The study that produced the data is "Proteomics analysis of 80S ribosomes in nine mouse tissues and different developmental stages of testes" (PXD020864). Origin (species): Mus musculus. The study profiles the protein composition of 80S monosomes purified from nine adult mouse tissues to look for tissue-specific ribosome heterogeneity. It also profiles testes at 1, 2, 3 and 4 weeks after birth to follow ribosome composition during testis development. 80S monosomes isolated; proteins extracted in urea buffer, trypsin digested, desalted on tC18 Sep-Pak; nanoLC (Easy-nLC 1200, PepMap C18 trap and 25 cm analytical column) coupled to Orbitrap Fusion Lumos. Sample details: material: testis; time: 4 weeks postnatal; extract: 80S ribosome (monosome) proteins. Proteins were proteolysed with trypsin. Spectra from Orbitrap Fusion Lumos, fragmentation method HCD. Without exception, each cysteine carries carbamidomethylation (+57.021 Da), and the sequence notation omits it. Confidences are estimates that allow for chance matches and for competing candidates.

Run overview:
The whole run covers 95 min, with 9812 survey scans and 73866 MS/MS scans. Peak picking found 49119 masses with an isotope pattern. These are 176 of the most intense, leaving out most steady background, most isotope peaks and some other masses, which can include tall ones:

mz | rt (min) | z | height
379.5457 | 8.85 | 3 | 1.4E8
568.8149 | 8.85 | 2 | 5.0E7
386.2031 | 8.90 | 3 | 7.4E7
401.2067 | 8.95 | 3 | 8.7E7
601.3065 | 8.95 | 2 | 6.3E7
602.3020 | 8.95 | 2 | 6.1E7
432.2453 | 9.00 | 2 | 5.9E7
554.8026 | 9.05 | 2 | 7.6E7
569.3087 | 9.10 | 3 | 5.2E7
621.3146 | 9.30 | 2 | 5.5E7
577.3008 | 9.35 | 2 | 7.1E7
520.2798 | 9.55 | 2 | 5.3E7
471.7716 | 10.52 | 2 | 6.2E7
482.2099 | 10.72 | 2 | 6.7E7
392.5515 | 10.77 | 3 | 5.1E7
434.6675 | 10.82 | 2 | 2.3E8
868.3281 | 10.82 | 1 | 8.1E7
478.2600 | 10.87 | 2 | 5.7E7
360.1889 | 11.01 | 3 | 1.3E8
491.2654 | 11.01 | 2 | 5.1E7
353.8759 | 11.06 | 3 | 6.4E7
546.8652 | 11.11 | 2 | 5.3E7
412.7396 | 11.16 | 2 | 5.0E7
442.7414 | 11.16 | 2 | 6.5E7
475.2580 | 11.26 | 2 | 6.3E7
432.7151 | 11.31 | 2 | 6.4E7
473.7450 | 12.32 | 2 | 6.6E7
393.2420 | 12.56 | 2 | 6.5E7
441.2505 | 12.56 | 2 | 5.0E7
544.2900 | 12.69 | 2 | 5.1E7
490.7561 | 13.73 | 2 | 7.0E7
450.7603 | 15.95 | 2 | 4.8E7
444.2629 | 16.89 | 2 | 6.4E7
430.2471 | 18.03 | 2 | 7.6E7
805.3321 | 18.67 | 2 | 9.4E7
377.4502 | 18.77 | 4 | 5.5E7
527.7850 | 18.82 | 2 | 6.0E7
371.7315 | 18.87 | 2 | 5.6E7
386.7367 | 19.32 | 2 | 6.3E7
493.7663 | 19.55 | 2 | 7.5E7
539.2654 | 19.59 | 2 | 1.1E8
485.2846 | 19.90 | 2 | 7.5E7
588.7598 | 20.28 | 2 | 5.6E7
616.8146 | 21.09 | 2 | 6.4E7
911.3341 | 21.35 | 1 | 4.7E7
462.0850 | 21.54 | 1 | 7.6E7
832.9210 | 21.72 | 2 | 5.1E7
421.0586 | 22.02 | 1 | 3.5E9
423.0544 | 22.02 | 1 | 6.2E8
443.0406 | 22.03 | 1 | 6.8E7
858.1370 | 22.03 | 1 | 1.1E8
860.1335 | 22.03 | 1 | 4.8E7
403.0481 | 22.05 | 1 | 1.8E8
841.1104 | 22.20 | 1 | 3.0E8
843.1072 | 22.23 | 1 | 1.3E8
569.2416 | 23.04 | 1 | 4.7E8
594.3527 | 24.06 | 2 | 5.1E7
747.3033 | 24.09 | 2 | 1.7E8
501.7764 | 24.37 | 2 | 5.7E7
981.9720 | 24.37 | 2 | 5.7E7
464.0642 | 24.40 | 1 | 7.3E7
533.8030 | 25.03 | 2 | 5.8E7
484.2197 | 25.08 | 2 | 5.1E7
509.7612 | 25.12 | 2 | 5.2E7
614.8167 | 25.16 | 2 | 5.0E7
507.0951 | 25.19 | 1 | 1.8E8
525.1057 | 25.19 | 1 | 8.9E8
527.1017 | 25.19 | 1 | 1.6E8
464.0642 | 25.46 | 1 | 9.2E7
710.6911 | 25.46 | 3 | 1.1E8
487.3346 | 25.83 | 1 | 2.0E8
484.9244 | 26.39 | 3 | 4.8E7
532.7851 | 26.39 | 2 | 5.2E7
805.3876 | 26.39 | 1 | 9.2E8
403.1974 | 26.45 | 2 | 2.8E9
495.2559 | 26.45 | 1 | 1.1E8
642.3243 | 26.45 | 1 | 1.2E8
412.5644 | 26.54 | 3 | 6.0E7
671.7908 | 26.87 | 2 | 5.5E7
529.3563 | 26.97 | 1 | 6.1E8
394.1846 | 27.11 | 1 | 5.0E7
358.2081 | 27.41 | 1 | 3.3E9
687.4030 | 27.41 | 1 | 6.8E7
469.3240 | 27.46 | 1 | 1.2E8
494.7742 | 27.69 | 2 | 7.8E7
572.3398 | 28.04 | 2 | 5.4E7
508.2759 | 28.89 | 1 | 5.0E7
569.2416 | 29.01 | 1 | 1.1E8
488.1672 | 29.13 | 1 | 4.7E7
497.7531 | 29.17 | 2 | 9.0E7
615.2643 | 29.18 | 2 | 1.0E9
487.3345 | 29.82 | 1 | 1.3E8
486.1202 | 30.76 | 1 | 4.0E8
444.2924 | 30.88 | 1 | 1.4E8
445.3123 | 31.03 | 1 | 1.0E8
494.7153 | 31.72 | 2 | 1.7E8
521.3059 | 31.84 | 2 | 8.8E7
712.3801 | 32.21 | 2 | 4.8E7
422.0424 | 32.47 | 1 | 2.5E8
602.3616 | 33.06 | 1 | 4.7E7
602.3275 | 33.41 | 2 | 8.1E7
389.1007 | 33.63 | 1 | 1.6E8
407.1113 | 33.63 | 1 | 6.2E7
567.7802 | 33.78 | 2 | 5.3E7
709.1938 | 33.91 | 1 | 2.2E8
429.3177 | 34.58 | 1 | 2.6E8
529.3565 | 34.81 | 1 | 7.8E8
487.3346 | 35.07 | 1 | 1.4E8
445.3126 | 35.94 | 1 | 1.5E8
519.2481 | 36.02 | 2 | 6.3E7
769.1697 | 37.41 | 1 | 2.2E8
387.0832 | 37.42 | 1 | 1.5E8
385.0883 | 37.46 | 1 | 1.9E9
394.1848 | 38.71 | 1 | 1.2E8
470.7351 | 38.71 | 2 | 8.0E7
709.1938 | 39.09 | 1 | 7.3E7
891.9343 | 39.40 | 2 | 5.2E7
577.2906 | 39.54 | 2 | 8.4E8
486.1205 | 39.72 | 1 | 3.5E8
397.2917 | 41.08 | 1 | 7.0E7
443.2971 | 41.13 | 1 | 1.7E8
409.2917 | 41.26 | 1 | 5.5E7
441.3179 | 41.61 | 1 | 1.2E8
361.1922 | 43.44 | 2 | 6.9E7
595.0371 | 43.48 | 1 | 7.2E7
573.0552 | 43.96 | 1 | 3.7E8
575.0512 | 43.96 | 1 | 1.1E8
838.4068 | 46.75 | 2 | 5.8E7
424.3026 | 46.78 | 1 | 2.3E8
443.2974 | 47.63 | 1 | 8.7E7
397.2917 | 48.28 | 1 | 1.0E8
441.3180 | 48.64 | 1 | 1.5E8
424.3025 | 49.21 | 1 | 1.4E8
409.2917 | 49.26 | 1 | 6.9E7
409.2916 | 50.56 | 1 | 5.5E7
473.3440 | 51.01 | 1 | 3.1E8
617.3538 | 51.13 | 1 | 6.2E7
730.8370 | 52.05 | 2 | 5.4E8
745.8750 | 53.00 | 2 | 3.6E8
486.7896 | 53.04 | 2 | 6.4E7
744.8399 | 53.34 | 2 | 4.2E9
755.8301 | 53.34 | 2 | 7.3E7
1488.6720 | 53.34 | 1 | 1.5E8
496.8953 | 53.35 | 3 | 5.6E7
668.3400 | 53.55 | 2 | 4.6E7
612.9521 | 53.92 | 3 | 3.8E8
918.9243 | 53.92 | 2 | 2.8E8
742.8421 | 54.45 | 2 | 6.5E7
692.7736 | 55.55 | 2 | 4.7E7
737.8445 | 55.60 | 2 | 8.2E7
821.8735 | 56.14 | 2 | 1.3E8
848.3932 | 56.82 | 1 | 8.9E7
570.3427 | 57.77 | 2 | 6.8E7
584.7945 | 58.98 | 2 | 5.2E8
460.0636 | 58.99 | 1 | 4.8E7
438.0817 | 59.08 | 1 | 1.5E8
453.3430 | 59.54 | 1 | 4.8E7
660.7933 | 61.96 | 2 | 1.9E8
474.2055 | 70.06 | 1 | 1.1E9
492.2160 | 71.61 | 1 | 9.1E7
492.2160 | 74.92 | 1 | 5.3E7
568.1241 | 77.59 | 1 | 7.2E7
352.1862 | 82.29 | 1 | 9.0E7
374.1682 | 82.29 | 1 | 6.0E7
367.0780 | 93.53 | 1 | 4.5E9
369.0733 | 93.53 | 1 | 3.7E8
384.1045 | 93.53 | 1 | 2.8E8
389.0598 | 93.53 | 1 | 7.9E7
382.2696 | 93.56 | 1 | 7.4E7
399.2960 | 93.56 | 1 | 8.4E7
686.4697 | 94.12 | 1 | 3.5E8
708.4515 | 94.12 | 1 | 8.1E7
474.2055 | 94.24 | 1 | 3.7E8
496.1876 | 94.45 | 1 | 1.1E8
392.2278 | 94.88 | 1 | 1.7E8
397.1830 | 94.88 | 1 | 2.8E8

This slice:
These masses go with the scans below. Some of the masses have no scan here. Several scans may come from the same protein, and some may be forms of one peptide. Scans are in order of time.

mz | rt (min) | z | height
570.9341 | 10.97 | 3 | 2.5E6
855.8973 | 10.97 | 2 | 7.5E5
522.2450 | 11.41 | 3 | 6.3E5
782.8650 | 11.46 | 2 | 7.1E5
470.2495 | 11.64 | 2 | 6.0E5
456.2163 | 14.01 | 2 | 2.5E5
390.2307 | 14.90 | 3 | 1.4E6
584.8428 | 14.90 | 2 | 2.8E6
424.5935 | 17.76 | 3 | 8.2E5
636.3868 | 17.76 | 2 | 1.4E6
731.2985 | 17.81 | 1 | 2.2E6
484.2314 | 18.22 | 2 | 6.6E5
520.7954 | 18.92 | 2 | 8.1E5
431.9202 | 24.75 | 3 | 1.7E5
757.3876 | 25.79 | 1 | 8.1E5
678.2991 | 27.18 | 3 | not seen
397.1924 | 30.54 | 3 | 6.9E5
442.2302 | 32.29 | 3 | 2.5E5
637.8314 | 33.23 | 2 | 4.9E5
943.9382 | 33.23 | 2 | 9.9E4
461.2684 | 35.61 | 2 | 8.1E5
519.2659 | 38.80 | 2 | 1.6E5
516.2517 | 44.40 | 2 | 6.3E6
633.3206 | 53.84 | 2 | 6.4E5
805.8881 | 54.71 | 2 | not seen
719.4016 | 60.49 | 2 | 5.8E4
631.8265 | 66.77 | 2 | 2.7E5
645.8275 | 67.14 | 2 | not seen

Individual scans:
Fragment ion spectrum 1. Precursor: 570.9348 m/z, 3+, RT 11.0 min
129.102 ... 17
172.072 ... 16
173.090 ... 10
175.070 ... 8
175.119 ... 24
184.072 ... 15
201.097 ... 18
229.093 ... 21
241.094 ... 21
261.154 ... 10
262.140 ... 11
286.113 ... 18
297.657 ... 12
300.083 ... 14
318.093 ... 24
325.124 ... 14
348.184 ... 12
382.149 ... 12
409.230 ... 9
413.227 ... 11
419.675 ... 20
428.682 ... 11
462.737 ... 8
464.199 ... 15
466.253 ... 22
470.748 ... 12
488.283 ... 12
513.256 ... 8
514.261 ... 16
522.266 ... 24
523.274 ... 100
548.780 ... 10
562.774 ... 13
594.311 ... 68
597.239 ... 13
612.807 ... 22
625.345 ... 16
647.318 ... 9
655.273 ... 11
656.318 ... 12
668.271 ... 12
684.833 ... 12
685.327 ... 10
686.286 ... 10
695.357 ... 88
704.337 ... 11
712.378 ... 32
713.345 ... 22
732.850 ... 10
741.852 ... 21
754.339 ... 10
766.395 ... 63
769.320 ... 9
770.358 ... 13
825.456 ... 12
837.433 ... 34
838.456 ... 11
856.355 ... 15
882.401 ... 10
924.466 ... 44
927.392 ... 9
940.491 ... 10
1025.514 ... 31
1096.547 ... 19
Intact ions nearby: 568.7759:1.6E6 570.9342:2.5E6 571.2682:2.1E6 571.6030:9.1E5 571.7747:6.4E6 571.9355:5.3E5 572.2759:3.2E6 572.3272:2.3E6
Fragment ions: 172.072 [b3] | 173.090 [AT internal] | 175.119 [y1] | 201.097 [a4] | 229.093 [b4] | 262.140 [y5^2] | 286.113 [b5] | 297.657 [y6^2] | 325.124 [b6-18] | 348.184 [y7^2] | 382.149 [b7-18] | 409.230 [y3] | 462.737 [y10^2] | 466.253 [y4] | 513.256 [y11^2] | 523.274 [y5] | 548.780 [y12^2] | 594.311 [y6] | 597.239 [b10-18] | 612.807 [y14^2] | 647.318 [y15-18^2] | 656.318 [y15^2] | 668.271 [b11-18] | 684.833 [y16^2] | 686.286 [b11] | 695.357 [y7] | 704.337 [y17-18^2] | 713.345 [y17^2] | 732.850 [y18-18^2] | 741.852 [y18^2] | 766.395 [y8] | 769.320 [b12-18] | 837.433 [y9] | 856.355 [b13-18] | 924.466 [y10] | 927.392 [b14-18] | 1025.514 [y11] | 1096.547 [y12]
Putative IDs:
1. GGGGGGGSGAATSAATAGGPHR - 0.99
Likely interfering peptide: DSDLSHVQNK (2+, m/z 571.77): 261.154 [y2] | 318.093 [b3] | 488.283 [y4] | 625.345 [y5] | 712.378 [y6] | 754.339 [b7] | 825.456 [y7] | 940.491 [y8]

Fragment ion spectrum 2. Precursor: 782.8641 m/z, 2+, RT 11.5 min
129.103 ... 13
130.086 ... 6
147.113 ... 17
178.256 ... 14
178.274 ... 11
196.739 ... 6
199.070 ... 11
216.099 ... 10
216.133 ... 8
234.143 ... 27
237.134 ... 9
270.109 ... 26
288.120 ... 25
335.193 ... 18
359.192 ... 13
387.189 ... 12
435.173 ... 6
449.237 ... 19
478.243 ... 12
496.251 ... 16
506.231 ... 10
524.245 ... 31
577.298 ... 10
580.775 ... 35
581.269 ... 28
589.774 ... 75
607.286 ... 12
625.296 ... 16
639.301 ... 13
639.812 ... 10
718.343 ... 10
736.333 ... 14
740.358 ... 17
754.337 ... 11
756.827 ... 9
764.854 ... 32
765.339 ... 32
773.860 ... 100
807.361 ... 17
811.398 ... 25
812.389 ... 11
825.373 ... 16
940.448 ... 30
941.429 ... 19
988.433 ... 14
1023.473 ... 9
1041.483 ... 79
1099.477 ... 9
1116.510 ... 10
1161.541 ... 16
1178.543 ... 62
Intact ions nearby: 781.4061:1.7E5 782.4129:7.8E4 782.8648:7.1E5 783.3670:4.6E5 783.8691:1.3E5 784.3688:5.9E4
Fragment ions: 129.103 [y1-18] | 130.086 [y1-17] | 147.113 [y1] | 199.070 [b2-18] | 216.099 [NT internal] | 216.133 [y2-18] | 234.143 [y2] | 237.134 [VH internal] | 270.109 [b3-18] | 288.120 [b3] | 335.193 [y3] | 359.192 [a4] | 387.189 [b4] | 449.237 [y4] | 496.251 [a5] | 506.231 [b5-18] | 524.245 [b5] | 577.298 [y5] | 580.775 [y10-18^2] | 581.269 [y10-17^2] | 589.774 [y10^2] | 607.286 [b6-18] | 625.296 [b6] | 639.301 [y11^2] | 718.343 [y13^2] | 736.333 [b7-18] | 740.358 [y6] | 754.337 [b7] | 773.860 [p-18^2] | 807.361 [b8-18] | 811.398 [y7] | 825.373 [b8] | 940.448 [y8] | 988.433 [b9] | 1023.473 [y9-18] | 1041.483 [y9] | 1099.477 [b10-17] | 1116.510 [b10] | 1178.543 [y10]
Putative IDs:
1. ESAVHTEAYQNTSK - 0.99

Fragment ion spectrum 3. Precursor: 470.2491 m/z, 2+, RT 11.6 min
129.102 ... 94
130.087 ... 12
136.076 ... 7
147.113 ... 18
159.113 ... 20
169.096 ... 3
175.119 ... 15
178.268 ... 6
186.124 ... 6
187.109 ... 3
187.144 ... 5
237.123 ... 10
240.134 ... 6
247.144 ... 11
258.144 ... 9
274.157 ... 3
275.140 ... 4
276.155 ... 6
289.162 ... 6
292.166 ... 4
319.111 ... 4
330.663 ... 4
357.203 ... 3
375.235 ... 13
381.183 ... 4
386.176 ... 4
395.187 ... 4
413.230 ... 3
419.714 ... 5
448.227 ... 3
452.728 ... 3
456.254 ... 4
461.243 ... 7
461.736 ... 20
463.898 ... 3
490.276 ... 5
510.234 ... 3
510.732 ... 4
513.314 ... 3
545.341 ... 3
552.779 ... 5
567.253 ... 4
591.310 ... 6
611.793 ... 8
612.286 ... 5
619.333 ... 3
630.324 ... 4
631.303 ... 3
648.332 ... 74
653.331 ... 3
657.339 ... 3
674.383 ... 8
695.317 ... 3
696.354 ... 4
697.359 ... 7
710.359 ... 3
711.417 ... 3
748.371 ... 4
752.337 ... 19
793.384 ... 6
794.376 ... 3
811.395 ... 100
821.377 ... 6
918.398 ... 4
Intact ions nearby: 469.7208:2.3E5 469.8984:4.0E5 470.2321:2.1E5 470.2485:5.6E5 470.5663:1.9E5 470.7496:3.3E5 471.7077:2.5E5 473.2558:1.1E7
Fragment ions: 136.076 [imm. Y] | 175.119 [y1] | 237.123 [y4-17^2] | 274.157 [b2-18] | 275.140 [b2-17] | 292.166 [b2] | 375.235 [y3] | 461.243 [p-18^2] | 461.736 [p-17^2] | 591.310 [y5] | 630.324 [y6-18] | 631.303 [y6-17] | 648.332 [y6] | 793.384 [y7-18] | 794.376 [y7-17] | 811.395 [y7]
Putative IDs:
1. KYGTDLSR - 0.90

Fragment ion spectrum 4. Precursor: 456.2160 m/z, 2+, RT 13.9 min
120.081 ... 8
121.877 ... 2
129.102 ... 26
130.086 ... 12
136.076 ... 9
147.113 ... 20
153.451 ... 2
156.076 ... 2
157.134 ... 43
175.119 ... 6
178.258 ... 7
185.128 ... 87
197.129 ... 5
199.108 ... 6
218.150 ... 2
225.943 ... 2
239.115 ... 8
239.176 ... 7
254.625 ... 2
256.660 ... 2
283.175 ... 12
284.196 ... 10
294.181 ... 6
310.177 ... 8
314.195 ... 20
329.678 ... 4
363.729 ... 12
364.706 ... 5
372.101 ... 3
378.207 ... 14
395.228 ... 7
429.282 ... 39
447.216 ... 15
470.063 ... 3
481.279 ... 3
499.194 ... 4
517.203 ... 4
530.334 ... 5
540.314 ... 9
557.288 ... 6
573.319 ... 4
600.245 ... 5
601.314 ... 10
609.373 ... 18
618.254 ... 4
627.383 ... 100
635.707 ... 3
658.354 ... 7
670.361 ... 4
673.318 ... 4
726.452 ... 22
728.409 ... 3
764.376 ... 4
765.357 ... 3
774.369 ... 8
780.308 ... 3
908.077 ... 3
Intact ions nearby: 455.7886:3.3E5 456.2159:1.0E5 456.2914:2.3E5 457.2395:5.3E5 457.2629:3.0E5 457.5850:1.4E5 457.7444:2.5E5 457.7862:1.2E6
Fragment ions: 120.081 [imm. F] | 129.102 [y1-18] | 130.086 [y1-17] | 136.076 [imm. Y] | 147.113 [y1] | 239.115 [b2] | 294.181 [y2] | 378.207 [y3-17] | 395.228 [y3] | 447.216 [p-18^2] | 499.194 [b4-18] | 517.203 [b4] | 600.245 [b5-18] | 618.254 [b5] | 673.318 [y5] | 774.369 [y6]
Putative IDs:
1. HTYDTFK - 0.99
Likely interfering peptide: ALVPTPGKK (2+, m/z 455.79): 185.128 [b2] | 284.196 [b3] | 429.282 [y4] | 627.383 [y6] | 726.452 [y7]

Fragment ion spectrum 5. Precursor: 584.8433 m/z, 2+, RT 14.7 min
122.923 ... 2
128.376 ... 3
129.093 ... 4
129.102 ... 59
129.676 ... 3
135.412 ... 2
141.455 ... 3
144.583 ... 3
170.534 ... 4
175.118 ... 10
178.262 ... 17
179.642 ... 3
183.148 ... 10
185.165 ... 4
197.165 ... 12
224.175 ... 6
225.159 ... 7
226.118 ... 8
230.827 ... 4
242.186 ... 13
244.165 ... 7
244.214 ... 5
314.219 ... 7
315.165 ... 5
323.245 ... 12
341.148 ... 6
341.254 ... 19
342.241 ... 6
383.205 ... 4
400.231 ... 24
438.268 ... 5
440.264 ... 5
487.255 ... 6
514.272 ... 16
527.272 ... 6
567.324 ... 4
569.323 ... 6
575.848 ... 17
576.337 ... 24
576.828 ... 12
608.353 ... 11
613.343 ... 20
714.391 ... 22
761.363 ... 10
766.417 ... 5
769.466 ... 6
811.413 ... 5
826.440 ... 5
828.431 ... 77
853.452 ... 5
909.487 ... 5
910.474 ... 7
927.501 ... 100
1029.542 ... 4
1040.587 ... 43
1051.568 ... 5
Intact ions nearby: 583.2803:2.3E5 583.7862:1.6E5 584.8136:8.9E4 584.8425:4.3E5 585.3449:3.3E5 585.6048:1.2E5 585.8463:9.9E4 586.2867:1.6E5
Fragment ions: 175.118 [y1] | 224.175 [b2-18] | 225.159 [b2-17] | 226.118 [PGA internal] | 242.186 [b2] | 315.165 [VNT internal] | 323.245 [b3-18] | 341.254 [b3] | 383.205 [y4-17] | 400.231 [y4] | 438.268 [b4-17] | 514.272 [y5] | 576.337 [p-17^2] | 613.343 [y6] | 714.391 [y7] | 769.466 [b7] | 811.413 [y8-17] | 828.431 [y8] | 909.487 [y9-18] | 910.474 [y9-17] | 927.501 [y9] | 1040.587 [y10]
Putative IDs:
1. KLVNTVNPGAR - 0.99

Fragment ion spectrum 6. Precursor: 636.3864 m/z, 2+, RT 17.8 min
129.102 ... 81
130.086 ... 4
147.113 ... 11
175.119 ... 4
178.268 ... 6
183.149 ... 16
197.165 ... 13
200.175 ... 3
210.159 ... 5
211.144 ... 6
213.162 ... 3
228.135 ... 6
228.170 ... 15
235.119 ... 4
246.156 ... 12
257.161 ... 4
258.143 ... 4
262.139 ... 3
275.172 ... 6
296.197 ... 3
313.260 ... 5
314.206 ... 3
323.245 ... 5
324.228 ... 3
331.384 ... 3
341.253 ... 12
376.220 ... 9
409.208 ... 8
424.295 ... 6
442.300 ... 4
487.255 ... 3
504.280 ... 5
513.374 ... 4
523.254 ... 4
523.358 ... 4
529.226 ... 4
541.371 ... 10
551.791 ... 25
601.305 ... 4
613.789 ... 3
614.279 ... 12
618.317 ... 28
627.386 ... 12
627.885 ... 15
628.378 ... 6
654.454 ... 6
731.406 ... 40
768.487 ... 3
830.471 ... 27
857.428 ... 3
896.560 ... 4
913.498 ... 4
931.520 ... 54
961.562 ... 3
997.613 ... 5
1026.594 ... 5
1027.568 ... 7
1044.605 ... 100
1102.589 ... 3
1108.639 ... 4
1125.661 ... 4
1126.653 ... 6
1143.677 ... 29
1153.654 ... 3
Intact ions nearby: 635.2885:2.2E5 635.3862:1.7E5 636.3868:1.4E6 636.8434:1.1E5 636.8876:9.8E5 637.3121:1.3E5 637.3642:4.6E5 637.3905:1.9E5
Fragment ions: 129.102 [y1-18] | 130.086 [y1-17] | 147.113 [y1] | 262.139 [y2] | 296.197 [b3-18] | 314.206 [b3] | 341.253 [KVI internal] | 424.295 [b4-18] | 442.300 [b4] | 513.374 [a5] | 523.358 [b5-18] | 541.371 [b5] | 618.317 [y5] | 627.386 [p-18^2] | 627.885 [p-18^2 M+1] | 654.454 [b6] | 731.406 [y6] | 830.471 [y7] | 1108.639 [b10-17] | 1125.661 [b10]
Putative IDs:
1. LISKVIK[+43.0058]NADK - 0.85

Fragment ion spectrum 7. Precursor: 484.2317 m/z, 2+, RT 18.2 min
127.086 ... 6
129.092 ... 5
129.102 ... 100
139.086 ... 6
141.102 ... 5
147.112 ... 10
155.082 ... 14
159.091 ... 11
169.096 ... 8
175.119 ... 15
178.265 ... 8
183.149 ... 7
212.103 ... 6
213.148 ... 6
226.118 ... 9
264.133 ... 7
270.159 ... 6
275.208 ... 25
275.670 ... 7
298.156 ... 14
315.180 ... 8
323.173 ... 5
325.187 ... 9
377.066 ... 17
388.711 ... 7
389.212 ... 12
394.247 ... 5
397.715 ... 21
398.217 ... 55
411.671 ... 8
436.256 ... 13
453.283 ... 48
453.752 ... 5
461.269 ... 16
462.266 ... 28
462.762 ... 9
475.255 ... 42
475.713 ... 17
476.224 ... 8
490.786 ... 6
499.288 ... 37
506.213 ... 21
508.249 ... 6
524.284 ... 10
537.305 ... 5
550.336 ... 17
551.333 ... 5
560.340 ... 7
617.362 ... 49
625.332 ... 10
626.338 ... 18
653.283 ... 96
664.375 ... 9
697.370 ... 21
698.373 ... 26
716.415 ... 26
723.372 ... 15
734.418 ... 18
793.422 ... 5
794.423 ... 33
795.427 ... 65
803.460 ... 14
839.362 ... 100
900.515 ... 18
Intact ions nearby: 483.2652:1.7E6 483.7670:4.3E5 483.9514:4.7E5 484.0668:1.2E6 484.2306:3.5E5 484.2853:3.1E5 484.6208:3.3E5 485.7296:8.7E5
Fragment ions: 159.091 [imm. W] | 175.119 [y1] | 298.156 [b2-17] | 315.180 [b2] | 411.671 [y6-17^2] | 506.213 [y4] | 653.283 [y5] | 839.362 [y6]
Putative IDs:
1. KWFCNGR - 0.95
Likely interfering peptide: KNPLPPSVGVADKK (3+, m/z 483.95): 147.112 [y1] | 275.208 [y2] | 453.283 [b4] | 461.269 [y4] | 550.336 [b5] | 560.340 [y5] | 617.362 [y6] | 734.418 [b7] | 803.460 [y8] | 900.515 [y9]

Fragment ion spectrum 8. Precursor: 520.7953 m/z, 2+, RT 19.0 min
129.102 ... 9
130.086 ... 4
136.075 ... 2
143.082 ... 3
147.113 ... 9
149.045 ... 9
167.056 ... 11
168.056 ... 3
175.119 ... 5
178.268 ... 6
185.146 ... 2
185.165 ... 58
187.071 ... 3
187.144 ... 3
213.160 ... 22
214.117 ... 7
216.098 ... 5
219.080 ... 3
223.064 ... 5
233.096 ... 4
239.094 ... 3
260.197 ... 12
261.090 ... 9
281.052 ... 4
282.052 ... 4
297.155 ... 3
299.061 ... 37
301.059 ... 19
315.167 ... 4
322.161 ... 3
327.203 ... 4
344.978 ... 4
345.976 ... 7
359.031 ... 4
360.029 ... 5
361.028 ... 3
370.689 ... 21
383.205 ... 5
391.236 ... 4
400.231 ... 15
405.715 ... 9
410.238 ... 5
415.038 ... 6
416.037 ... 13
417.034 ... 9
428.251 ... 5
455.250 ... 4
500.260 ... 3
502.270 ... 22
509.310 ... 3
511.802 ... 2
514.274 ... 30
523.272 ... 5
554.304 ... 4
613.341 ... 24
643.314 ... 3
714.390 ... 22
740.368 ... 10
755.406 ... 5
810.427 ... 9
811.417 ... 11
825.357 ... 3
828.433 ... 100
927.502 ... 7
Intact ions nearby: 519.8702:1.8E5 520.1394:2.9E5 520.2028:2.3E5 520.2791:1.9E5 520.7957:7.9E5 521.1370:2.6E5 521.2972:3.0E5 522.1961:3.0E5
Relative to scan 5, this peptide measures about 128.10 Da lighter. Recurring here: that scan's y1, y4, y5, y6, y7, y8 and y9. Moved by the same mass: that scan's b3 to 213.160 (b2 here).
Fragment ions: 175.119 [y1] | 185.165 [a2] | 213.160 [b2] | 214.117 [VN internal] | 216.098 [NT internal] | 297.155 [VNT-18 internal] | 315.167 [VNT internal] | 327.203 [b3] | 383.205 [y4-17] | 400.231 [y4] | 405.715 [y8-18^2] | 410.238 [b4-18] | 428.251 [b4] | 455.250 [y9-18^2] | 509.310 [b5-18] | 514.274 [y5] | 613.341 [y6] | 714.390 [y7] | 810.427 [y8-18] | 828.433 [y8] | 927.502 [y9]
Putative IDs:
1. LVNTVNPGAR - 0.99

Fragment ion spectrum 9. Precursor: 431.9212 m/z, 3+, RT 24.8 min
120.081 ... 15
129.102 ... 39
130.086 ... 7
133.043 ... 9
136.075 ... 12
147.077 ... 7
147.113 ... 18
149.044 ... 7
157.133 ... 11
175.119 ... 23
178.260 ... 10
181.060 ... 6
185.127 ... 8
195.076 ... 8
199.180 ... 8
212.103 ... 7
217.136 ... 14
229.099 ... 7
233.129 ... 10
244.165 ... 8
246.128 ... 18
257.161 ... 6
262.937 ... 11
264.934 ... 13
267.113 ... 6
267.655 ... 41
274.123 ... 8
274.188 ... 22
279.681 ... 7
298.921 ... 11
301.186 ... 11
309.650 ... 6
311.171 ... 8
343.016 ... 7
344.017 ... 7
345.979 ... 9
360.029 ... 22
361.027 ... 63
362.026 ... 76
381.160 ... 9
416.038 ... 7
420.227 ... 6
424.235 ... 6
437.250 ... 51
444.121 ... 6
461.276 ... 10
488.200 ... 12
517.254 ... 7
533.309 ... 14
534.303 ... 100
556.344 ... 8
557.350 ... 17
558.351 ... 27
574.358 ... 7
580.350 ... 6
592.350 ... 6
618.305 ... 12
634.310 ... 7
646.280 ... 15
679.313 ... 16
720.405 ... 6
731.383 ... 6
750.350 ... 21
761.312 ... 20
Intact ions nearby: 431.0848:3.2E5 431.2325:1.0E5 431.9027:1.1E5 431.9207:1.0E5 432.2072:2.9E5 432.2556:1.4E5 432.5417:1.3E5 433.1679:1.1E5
Fragment ions: 129.102 [y1-18] | 130.086 [y1-17] | 147.113 [y1] | 199.180 [a2] | 437.250 [b8-17^2] | 461.276 [y4] | 534.303 [y9^2] | 556.344 [y5-18] | 574.358 [y5] | 592.350 [b5] | 720.405 [b6]
Putative IDs:
1. LLHDLQIGEKK - 0.70

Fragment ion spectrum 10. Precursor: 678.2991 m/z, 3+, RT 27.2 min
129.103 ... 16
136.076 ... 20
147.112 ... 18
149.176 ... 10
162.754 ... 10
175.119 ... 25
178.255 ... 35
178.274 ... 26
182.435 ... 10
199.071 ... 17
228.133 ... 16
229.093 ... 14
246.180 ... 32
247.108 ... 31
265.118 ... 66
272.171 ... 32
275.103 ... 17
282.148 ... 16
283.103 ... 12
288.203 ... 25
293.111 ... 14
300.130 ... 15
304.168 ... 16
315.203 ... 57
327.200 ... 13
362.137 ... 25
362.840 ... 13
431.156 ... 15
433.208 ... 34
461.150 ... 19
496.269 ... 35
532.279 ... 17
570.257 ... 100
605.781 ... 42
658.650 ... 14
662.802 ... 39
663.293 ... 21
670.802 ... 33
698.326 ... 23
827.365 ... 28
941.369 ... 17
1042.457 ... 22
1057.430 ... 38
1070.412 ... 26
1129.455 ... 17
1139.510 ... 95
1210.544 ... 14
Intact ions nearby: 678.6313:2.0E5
Fragment ions: 136.076 [imm. Y] | 175.119 [y1] | 228.133 [LN internal] | 265.118 [a2] | 272.171 [y2] | 275.103 [b2-18] | 293.111 [b2] | 362.137 [b3-18] | 496.269 [y4] | 570.257 [y10^2] | 605.781 [y11^2] | 662.802 [y12^2] | 698.326 [y6] | 827.365 [y7] | 1042.457 [y9] | 1139.510 [y10] | 1210.544 [y11]
Putative IDs:
1. EYSSELNAPSQESDSHPR - 0.99

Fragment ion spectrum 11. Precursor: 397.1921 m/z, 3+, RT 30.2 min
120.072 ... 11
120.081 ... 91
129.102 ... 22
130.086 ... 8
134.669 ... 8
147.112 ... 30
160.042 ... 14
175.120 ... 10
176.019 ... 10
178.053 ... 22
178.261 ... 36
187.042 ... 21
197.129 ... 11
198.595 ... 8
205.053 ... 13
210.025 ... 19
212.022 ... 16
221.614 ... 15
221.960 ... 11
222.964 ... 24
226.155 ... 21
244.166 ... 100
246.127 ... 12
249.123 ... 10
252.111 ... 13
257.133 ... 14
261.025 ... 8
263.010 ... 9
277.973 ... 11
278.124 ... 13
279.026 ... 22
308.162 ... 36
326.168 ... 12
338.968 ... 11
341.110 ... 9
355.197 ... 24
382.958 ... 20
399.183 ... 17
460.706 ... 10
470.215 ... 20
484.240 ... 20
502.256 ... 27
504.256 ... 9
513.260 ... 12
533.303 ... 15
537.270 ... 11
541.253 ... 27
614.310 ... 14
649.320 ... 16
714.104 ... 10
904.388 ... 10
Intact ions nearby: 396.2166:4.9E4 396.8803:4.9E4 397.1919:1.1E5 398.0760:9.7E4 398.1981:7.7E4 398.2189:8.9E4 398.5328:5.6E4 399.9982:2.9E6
Fragment ions: 120.081 [imm. F] | 129.102 [y1-18] | 130.086 [y1-17] | 147.112 [y1] | 226.155 [y2-18] | 244.166 [y2] | 252.111 [b3] | 355.197 [y3-18] | 399.183 [b4] | 470.215 [b5] | 484.240 [y4-18] | 502.256 [y4] | 513.260 [a6] | 541.253 [b6] | 649.320 [y5]
Putative IDs:
1. GGHFAAFEEPK - 0.99

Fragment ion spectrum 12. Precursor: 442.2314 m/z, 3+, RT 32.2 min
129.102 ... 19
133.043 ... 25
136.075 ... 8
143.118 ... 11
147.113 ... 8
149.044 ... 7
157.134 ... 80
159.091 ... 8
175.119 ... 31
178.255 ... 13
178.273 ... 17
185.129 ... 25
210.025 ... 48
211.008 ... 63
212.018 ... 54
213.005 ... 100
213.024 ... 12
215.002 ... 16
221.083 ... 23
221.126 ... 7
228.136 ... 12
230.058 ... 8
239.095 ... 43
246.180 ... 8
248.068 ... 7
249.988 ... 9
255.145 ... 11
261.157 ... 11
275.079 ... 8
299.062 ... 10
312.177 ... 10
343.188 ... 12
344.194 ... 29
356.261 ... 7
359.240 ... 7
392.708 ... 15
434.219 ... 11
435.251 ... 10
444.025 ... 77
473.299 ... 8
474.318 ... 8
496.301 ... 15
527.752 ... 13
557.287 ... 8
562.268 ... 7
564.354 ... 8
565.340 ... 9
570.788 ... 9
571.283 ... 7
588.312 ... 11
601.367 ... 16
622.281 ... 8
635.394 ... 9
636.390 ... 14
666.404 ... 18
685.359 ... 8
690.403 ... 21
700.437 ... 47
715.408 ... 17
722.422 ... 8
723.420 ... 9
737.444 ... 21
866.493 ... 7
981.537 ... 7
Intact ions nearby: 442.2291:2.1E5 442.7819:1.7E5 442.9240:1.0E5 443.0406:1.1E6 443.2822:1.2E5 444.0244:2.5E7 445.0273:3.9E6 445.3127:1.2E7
Fragment ions: 133.043 [imm. C(cam)] | 157.134 [a2] | 175.119 [y1] | 185.129 [b2] | 359.240 [y3] | 496.301 [y4] | 562.268 [y10-17^2] | 570.788 [y10^2] | 666.404 [y6] | 737.444 [y7] | 866.493 [y8]
Putative IDs:
1. ALCNEAGLHALR - 0.99

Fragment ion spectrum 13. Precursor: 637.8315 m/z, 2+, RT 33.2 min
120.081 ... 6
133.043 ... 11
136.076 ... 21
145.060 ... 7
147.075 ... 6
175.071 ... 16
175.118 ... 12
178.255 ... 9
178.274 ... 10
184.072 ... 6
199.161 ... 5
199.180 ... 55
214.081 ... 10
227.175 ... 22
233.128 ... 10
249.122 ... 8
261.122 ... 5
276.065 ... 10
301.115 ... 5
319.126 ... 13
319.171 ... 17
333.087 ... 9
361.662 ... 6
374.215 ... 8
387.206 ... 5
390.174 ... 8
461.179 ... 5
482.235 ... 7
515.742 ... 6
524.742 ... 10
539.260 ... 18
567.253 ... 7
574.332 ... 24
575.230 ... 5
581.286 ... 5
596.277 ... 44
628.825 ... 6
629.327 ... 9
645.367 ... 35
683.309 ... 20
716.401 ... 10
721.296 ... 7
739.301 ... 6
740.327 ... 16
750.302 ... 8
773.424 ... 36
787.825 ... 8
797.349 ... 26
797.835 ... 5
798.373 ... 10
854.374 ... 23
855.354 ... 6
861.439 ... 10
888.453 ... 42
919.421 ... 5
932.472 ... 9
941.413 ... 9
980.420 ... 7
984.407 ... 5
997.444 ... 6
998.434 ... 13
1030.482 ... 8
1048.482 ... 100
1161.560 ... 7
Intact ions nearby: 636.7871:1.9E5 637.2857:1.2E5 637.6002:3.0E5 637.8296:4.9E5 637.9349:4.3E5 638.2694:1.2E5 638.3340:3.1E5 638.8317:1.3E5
Fragment ions: 133.043 [imm. C(cam)] | 175.118 [y1] | 199.180 [a2] | 227.175 [b2] | 276.065 [CD internal] | 333.087 [CDG internal] | 374.215 [y3] | 387.206 [b3] | 515.742 [y10-18^2] | 524.742 [y10^2] | 574.332 [y5] | 581.286 [y11^2] | 628.825 [p-18^2] | 645.367 [y6] | 716.401 [y7] | 773.424 [y8] | 888.453 [y9] | 1048.482 [y10] | 1161.560 [y11]
Putative IDs:
1. IICDGAASIQAR - 0.99

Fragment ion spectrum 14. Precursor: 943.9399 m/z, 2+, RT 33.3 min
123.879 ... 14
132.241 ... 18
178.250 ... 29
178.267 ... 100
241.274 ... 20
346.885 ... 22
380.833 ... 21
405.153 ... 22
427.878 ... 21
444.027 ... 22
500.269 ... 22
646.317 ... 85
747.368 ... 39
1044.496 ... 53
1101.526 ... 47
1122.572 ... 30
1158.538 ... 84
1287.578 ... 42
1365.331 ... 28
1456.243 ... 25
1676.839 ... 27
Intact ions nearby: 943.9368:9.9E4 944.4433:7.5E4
Fragment ions: 646.317 [y6] | 747.368 [y7] | 1044.496 [y10] | 1101.526 [y11] | 1158.538 [y12] | 1287.578 [y13]
Putative IDs:
1. VALDNSEGGPEATPSGETR - 0.90

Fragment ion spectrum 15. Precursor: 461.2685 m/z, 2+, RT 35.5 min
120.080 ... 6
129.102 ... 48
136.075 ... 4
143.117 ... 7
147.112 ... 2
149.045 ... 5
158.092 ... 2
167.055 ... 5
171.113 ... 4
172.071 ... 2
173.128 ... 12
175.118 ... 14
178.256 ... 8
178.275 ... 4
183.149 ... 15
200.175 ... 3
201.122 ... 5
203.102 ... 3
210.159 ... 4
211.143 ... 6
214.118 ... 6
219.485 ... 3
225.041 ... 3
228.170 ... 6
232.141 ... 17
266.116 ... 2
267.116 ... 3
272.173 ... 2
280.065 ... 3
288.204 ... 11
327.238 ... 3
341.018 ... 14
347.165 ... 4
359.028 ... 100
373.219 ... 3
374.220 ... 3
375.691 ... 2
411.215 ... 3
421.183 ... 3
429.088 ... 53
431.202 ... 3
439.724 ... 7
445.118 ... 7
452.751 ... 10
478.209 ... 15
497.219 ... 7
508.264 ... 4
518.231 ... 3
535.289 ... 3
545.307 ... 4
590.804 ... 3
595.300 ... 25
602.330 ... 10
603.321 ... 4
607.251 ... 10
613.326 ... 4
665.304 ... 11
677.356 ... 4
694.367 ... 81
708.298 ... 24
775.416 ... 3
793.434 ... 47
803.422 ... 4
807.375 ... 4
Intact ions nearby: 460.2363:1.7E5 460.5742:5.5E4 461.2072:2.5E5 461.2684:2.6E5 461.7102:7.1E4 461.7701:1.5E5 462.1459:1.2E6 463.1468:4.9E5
Fragment ions: 120.080 [imm. F] | 158.092 [y1-17] | 175.118 [y1] | 200.175 [a2] | 210.159 [b2-18] | 211.143 [b2-17] | 228.170 [b2] | 327.238 [b3] | 421.183 [SFW internal] | 452.751 [p-17^2] | 508.264 [y3] | 595.300 [y4] | 694.367 [y5] | 775.416 [y6-18] | 793.434 [y6]
Putative IDs:
1. KVVSFWR - 0.99

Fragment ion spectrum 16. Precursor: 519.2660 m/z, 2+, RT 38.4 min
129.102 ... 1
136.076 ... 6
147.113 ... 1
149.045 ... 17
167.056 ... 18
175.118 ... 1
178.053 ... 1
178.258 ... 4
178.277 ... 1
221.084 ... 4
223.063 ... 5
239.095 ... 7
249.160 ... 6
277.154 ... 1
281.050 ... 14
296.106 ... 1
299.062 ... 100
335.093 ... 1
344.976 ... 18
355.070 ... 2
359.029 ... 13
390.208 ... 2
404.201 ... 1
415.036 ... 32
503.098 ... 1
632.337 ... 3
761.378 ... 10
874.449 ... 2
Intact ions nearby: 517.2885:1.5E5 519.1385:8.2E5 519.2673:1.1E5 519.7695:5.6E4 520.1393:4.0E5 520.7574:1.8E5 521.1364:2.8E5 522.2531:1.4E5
Fragment ions: 136.076 [imm. Y] | 175.118 [y1] | 249.160 [a2] | 277.154 [b2] | 390.208 [y3] | 632.337 [y5] | 761.378 [y6] | 874.449 [y7]
Putative IDs:
1. YLEELSQR - 0.90

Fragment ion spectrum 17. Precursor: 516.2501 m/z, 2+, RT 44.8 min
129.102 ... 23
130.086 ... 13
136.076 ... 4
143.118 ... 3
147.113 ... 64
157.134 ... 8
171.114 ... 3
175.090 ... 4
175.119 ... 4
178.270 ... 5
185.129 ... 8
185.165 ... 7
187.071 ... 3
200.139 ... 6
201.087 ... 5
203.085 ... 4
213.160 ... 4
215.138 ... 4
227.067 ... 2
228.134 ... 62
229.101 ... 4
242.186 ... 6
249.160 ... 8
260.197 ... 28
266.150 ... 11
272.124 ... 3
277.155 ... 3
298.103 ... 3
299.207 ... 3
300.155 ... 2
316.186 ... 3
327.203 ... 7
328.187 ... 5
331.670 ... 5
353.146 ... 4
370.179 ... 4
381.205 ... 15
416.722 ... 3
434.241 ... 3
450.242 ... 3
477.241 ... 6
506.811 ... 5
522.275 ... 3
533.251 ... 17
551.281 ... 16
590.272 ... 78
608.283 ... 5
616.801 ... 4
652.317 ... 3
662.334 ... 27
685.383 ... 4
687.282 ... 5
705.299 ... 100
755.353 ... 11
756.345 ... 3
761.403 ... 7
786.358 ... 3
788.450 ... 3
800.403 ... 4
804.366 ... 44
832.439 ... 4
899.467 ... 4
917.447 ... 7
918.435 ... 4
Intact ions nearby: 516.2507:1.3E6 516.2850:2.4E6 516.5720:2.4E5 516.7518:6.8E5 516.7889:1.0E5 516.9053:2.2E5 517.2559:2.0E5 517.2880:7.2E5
Fragment ions: 175.119 [y1] | 185.165 [LV-28 internal] | 200.139 [a2] | 213.160 [LV internal] | 228.134 [b2] | 272.124 [VDG internal] | 299.207 [a3] | 327.203 [b3] | 328.187 [LVD internal] | 533.251 [y4] | 590.272 [y5] | 687.282 [y6-18] | 705.299 [y6] | 786.358 [y7-18] | 804.366 [y7] | 917.447 [y8]
Putative IDs:
1. [+43.0058]-ALVDGPCTR - 0.80

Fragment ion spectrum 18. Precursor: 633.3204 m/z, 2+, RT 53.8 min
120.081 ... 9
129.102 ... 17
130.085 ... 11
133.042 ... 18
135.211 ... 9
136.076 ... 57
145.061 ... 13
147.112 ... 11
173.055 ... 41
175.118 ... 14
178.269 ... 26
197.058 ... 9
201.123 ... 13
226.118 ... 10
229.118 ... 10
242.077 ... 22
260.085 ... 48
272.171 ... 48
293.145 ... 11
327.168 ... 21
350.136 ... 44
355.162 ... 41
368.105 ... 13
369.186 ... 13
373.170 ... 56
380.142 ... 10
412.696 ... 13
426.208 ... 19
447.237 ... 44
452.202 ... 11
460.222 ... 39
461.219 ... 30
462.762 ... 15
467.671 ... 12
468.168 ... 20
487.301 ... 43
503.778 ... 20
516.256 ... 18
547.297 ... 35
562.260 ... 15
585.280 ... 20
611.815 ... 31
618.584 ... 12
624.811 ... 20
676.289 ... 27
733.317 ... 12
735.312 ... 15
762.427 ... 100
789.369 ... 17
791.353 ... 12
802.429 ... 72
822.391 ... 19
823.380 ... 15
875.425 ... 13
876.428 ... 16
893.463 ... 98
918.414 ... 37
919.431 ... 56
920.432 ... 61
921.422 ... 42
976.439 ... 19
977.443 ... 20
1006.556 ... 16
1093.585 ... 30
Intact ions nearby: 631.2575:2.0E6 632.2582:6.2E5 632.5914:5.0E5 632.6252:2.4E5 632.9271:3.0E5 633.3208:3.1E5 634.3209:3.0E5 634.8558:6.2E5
Fragment ions: 120.081 [imm. F] | 145.061 [a1] | 173.055 [b1] | 175.118 [y1] | 201.123 [SL internal] | 242.077 [b2-18] | 260.085 [b2] | 272.171 [y2] | 355.162 [b3-18] | 373.170 [b3] | 447.237 [y7^2] | 460.222 [SLMQ internal] | 487.301 [y4] | 503.778 [y8^2] | 547.297 [y9^2] | 624.811 [p-17^2] | 762.427 [y6] | 876.428 [y7-17] | 893.463 [y7] | 976.439 [b8-18] | 977.443 [b8-17] | 1006.556 [y8] | 1093.585 [y9]
Putative IDs:
1. [+43.0058]-ESLMQFSKPR - 0.90

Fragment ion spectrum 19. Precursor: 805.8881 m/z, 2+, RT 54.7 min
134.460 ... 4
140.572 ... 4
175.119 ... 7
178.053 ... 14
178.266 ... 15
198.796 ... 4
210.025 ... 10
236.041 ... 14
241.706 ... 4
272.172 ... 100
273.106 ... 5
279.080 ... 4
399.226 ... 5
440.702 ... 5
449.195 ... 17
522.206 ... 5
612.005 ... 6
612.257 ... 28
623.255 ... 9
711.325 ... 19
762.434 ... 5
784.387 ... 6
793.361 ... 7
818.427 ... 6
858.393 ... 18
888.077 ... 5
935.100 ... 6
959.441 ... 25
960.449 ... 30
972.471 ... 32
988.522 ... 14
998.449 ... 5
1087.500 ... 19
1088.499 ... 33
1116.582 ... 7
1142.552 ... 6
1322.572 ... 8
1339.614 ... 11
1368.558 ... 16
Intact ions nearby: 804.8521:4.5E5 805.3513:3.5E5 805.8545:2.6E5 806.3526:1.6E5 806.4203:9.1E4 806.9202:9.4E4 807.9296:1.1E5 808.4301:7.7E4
Fragment ions: 175.119 [y1] | 272.172 [y2] | 623.255 [b5] | 793.361 [b7] | 818.427 [y7] | 988.522 [y9] | 1116.582 [y10] | 1322.572 [b12-17] | 1339.614 [b12]
Putative IDs:
1. [+43.0058]-ANEHQGIGFLNDPR - 0.25

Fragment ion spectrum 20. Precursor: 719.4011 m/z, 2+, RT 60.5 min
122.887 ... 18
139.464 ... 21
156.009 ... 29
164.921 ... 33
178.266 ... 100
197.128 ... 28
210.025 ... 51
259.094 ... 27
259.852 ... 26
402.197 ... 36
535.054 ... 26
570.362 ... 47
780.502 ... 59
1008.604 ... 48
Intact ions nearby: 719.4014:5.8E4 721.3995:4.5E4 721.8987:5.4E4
Fragment ions: 570.362 [y5] | 780.502 [y7] | 1008.604 [y9]
Putative IDs:
1. SGDGIVEPIPLNVK - 0.60

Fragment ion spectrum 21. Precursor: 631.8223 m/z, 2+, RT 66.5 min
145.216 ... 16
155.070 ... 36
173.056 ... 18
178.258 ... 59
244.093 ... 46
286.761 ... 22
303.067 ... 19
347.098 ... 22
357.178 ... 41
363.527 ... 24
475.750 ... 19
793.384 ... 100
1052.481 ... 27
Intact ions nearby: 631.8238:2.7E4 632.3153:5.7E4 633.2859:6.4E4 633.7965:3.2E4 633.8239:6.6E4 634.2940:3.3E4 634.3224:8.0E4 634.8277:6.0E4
Fragment ions: 173.056 [b1] | 244.093 [b2] | 357.178 [b3] | 793.384 [y7]
Putative IDs:
1. [+43.0058]-EAIIPGSVYDR - 0.40

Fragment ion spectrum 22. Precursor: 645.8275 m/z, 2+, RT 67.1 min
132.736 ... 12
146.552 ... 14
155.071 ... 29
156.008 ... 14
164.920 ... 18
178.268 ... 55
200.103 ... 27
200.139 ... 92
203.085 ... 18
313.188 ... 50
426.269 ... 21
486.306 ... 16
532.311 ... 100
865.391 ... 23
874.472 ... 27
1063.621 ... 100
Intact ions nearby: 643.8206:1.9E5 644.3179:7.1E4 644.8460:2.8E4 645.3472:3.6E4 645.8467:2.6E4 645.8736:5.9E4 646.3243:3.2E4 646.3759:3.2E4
Fragment ions: 200.103 [b2] | 313.188 [b3] | 426.269 [b4] | 865.391 [y8]
Putative IDs:
1. [+43.0058]-GVLLYGPPGCSK - 0.40

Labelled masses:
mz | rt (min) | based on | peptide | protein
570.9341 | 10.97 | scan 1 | GGGGGGGSGAATSAATAGGPHR | Ifrd1
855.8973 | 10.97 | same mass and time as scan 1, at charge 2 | GGGGGGGSGAATSAATAGGPHR | Ifrd1
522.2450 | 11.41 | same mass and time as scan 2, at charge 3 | ESAVHTEAYQNTSK | Nemf
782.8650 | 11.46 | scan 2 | ESAVHTEAYQNTSK | Nemf
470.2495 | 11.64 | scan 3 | KYGTDLSR | Atp1a1
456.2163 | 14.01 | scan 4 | HTYDTFK | Ifrd1
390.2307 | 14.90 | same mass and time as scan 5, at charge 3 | KLVNTVNPGAR | Upf1
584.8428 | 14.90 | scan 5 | KLVNTVNPGAR | Upf1
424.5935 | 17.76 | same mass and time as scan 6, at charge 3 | LISKVIK[+43.0058]NADK | Eml4
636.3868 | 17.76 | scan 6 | LISKVIK[+43.0058]NADK | Eml4
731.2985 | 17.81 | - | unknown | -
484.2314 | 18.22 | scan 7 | KWFCNGR | Upf1
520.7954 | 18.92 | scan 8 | LVNTVNPGAR | Upf1
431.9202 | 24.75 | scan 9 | LLHDLQIGEKK (uncertain) | Rbm25, if the peptide is right
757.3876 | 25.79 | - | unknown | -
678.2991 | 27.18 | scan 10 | EYSSELNAPSQESDSHPR | Rbm25
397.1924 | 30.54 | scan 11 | GGHFAAFEEPK | Ephx1
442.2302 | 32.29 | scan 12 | ALCNEAGLHALR | Afg2a
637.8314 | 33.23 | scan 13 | IICDGAASIQAR | Ifrd1
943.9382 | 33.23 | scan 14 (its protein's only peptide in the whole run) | VALDNSEGGPEATPSGETR | R3hdm4 (rests on one peptide)
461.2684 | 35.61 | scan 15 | KVVSFWR | Ephx1
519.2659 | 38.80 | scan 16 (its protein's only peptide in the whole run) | YLEELSQR | Suco (rests on one peptide)
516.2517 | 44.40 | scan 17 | [+43.0058]-ALVDGPCTR (uncertain) | Rpl14, if the peptide is right
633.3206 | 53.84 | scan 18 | [+43.0058]-ESLMQFSKPR | Upf1
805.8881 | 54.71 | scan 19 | [+43.0058]-ANEHQGIGFLNDPR (only a guess) | Upf1, if the peptide is right
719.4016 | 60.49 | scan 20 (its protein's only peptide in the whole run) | SGDGIVEPIPLNVK (uncertain) | Gpatch11, if the peptide is right (rests on one peptide)
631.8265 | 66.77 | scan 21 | [+43.0058]-EAIIPGSVYDR (only a guess) | Upf1, if the peptide is right
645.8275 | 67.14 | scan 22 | [+43.0058]-GVLLYGPPGCSK (only a guess) | Afg2a, if the peptide is right

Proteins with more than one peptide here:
- Scans 1, 4 and 13: 3 peptides of Interferon-related developmental regulator 1 (Ifrd1, P19182). These scans cover residues 13-34, 174-185 and 370-376 of its 449 residues.
- Scans 5, 7, 8 and 18: 4 peptides of Regulator of nonsense transcripts 1 (Upf1, Q9EPU0). These scans cover residues 137-143 and 914-934 of its 1124 residues. Scans 19 and 21 may belong here too.
- Scans 11 and 15: 2 peptides of Epoxide hydrolase 1 (Ephx1, Q9D379). These scans cover residues 92-98 and 429-439 of its 455 residues.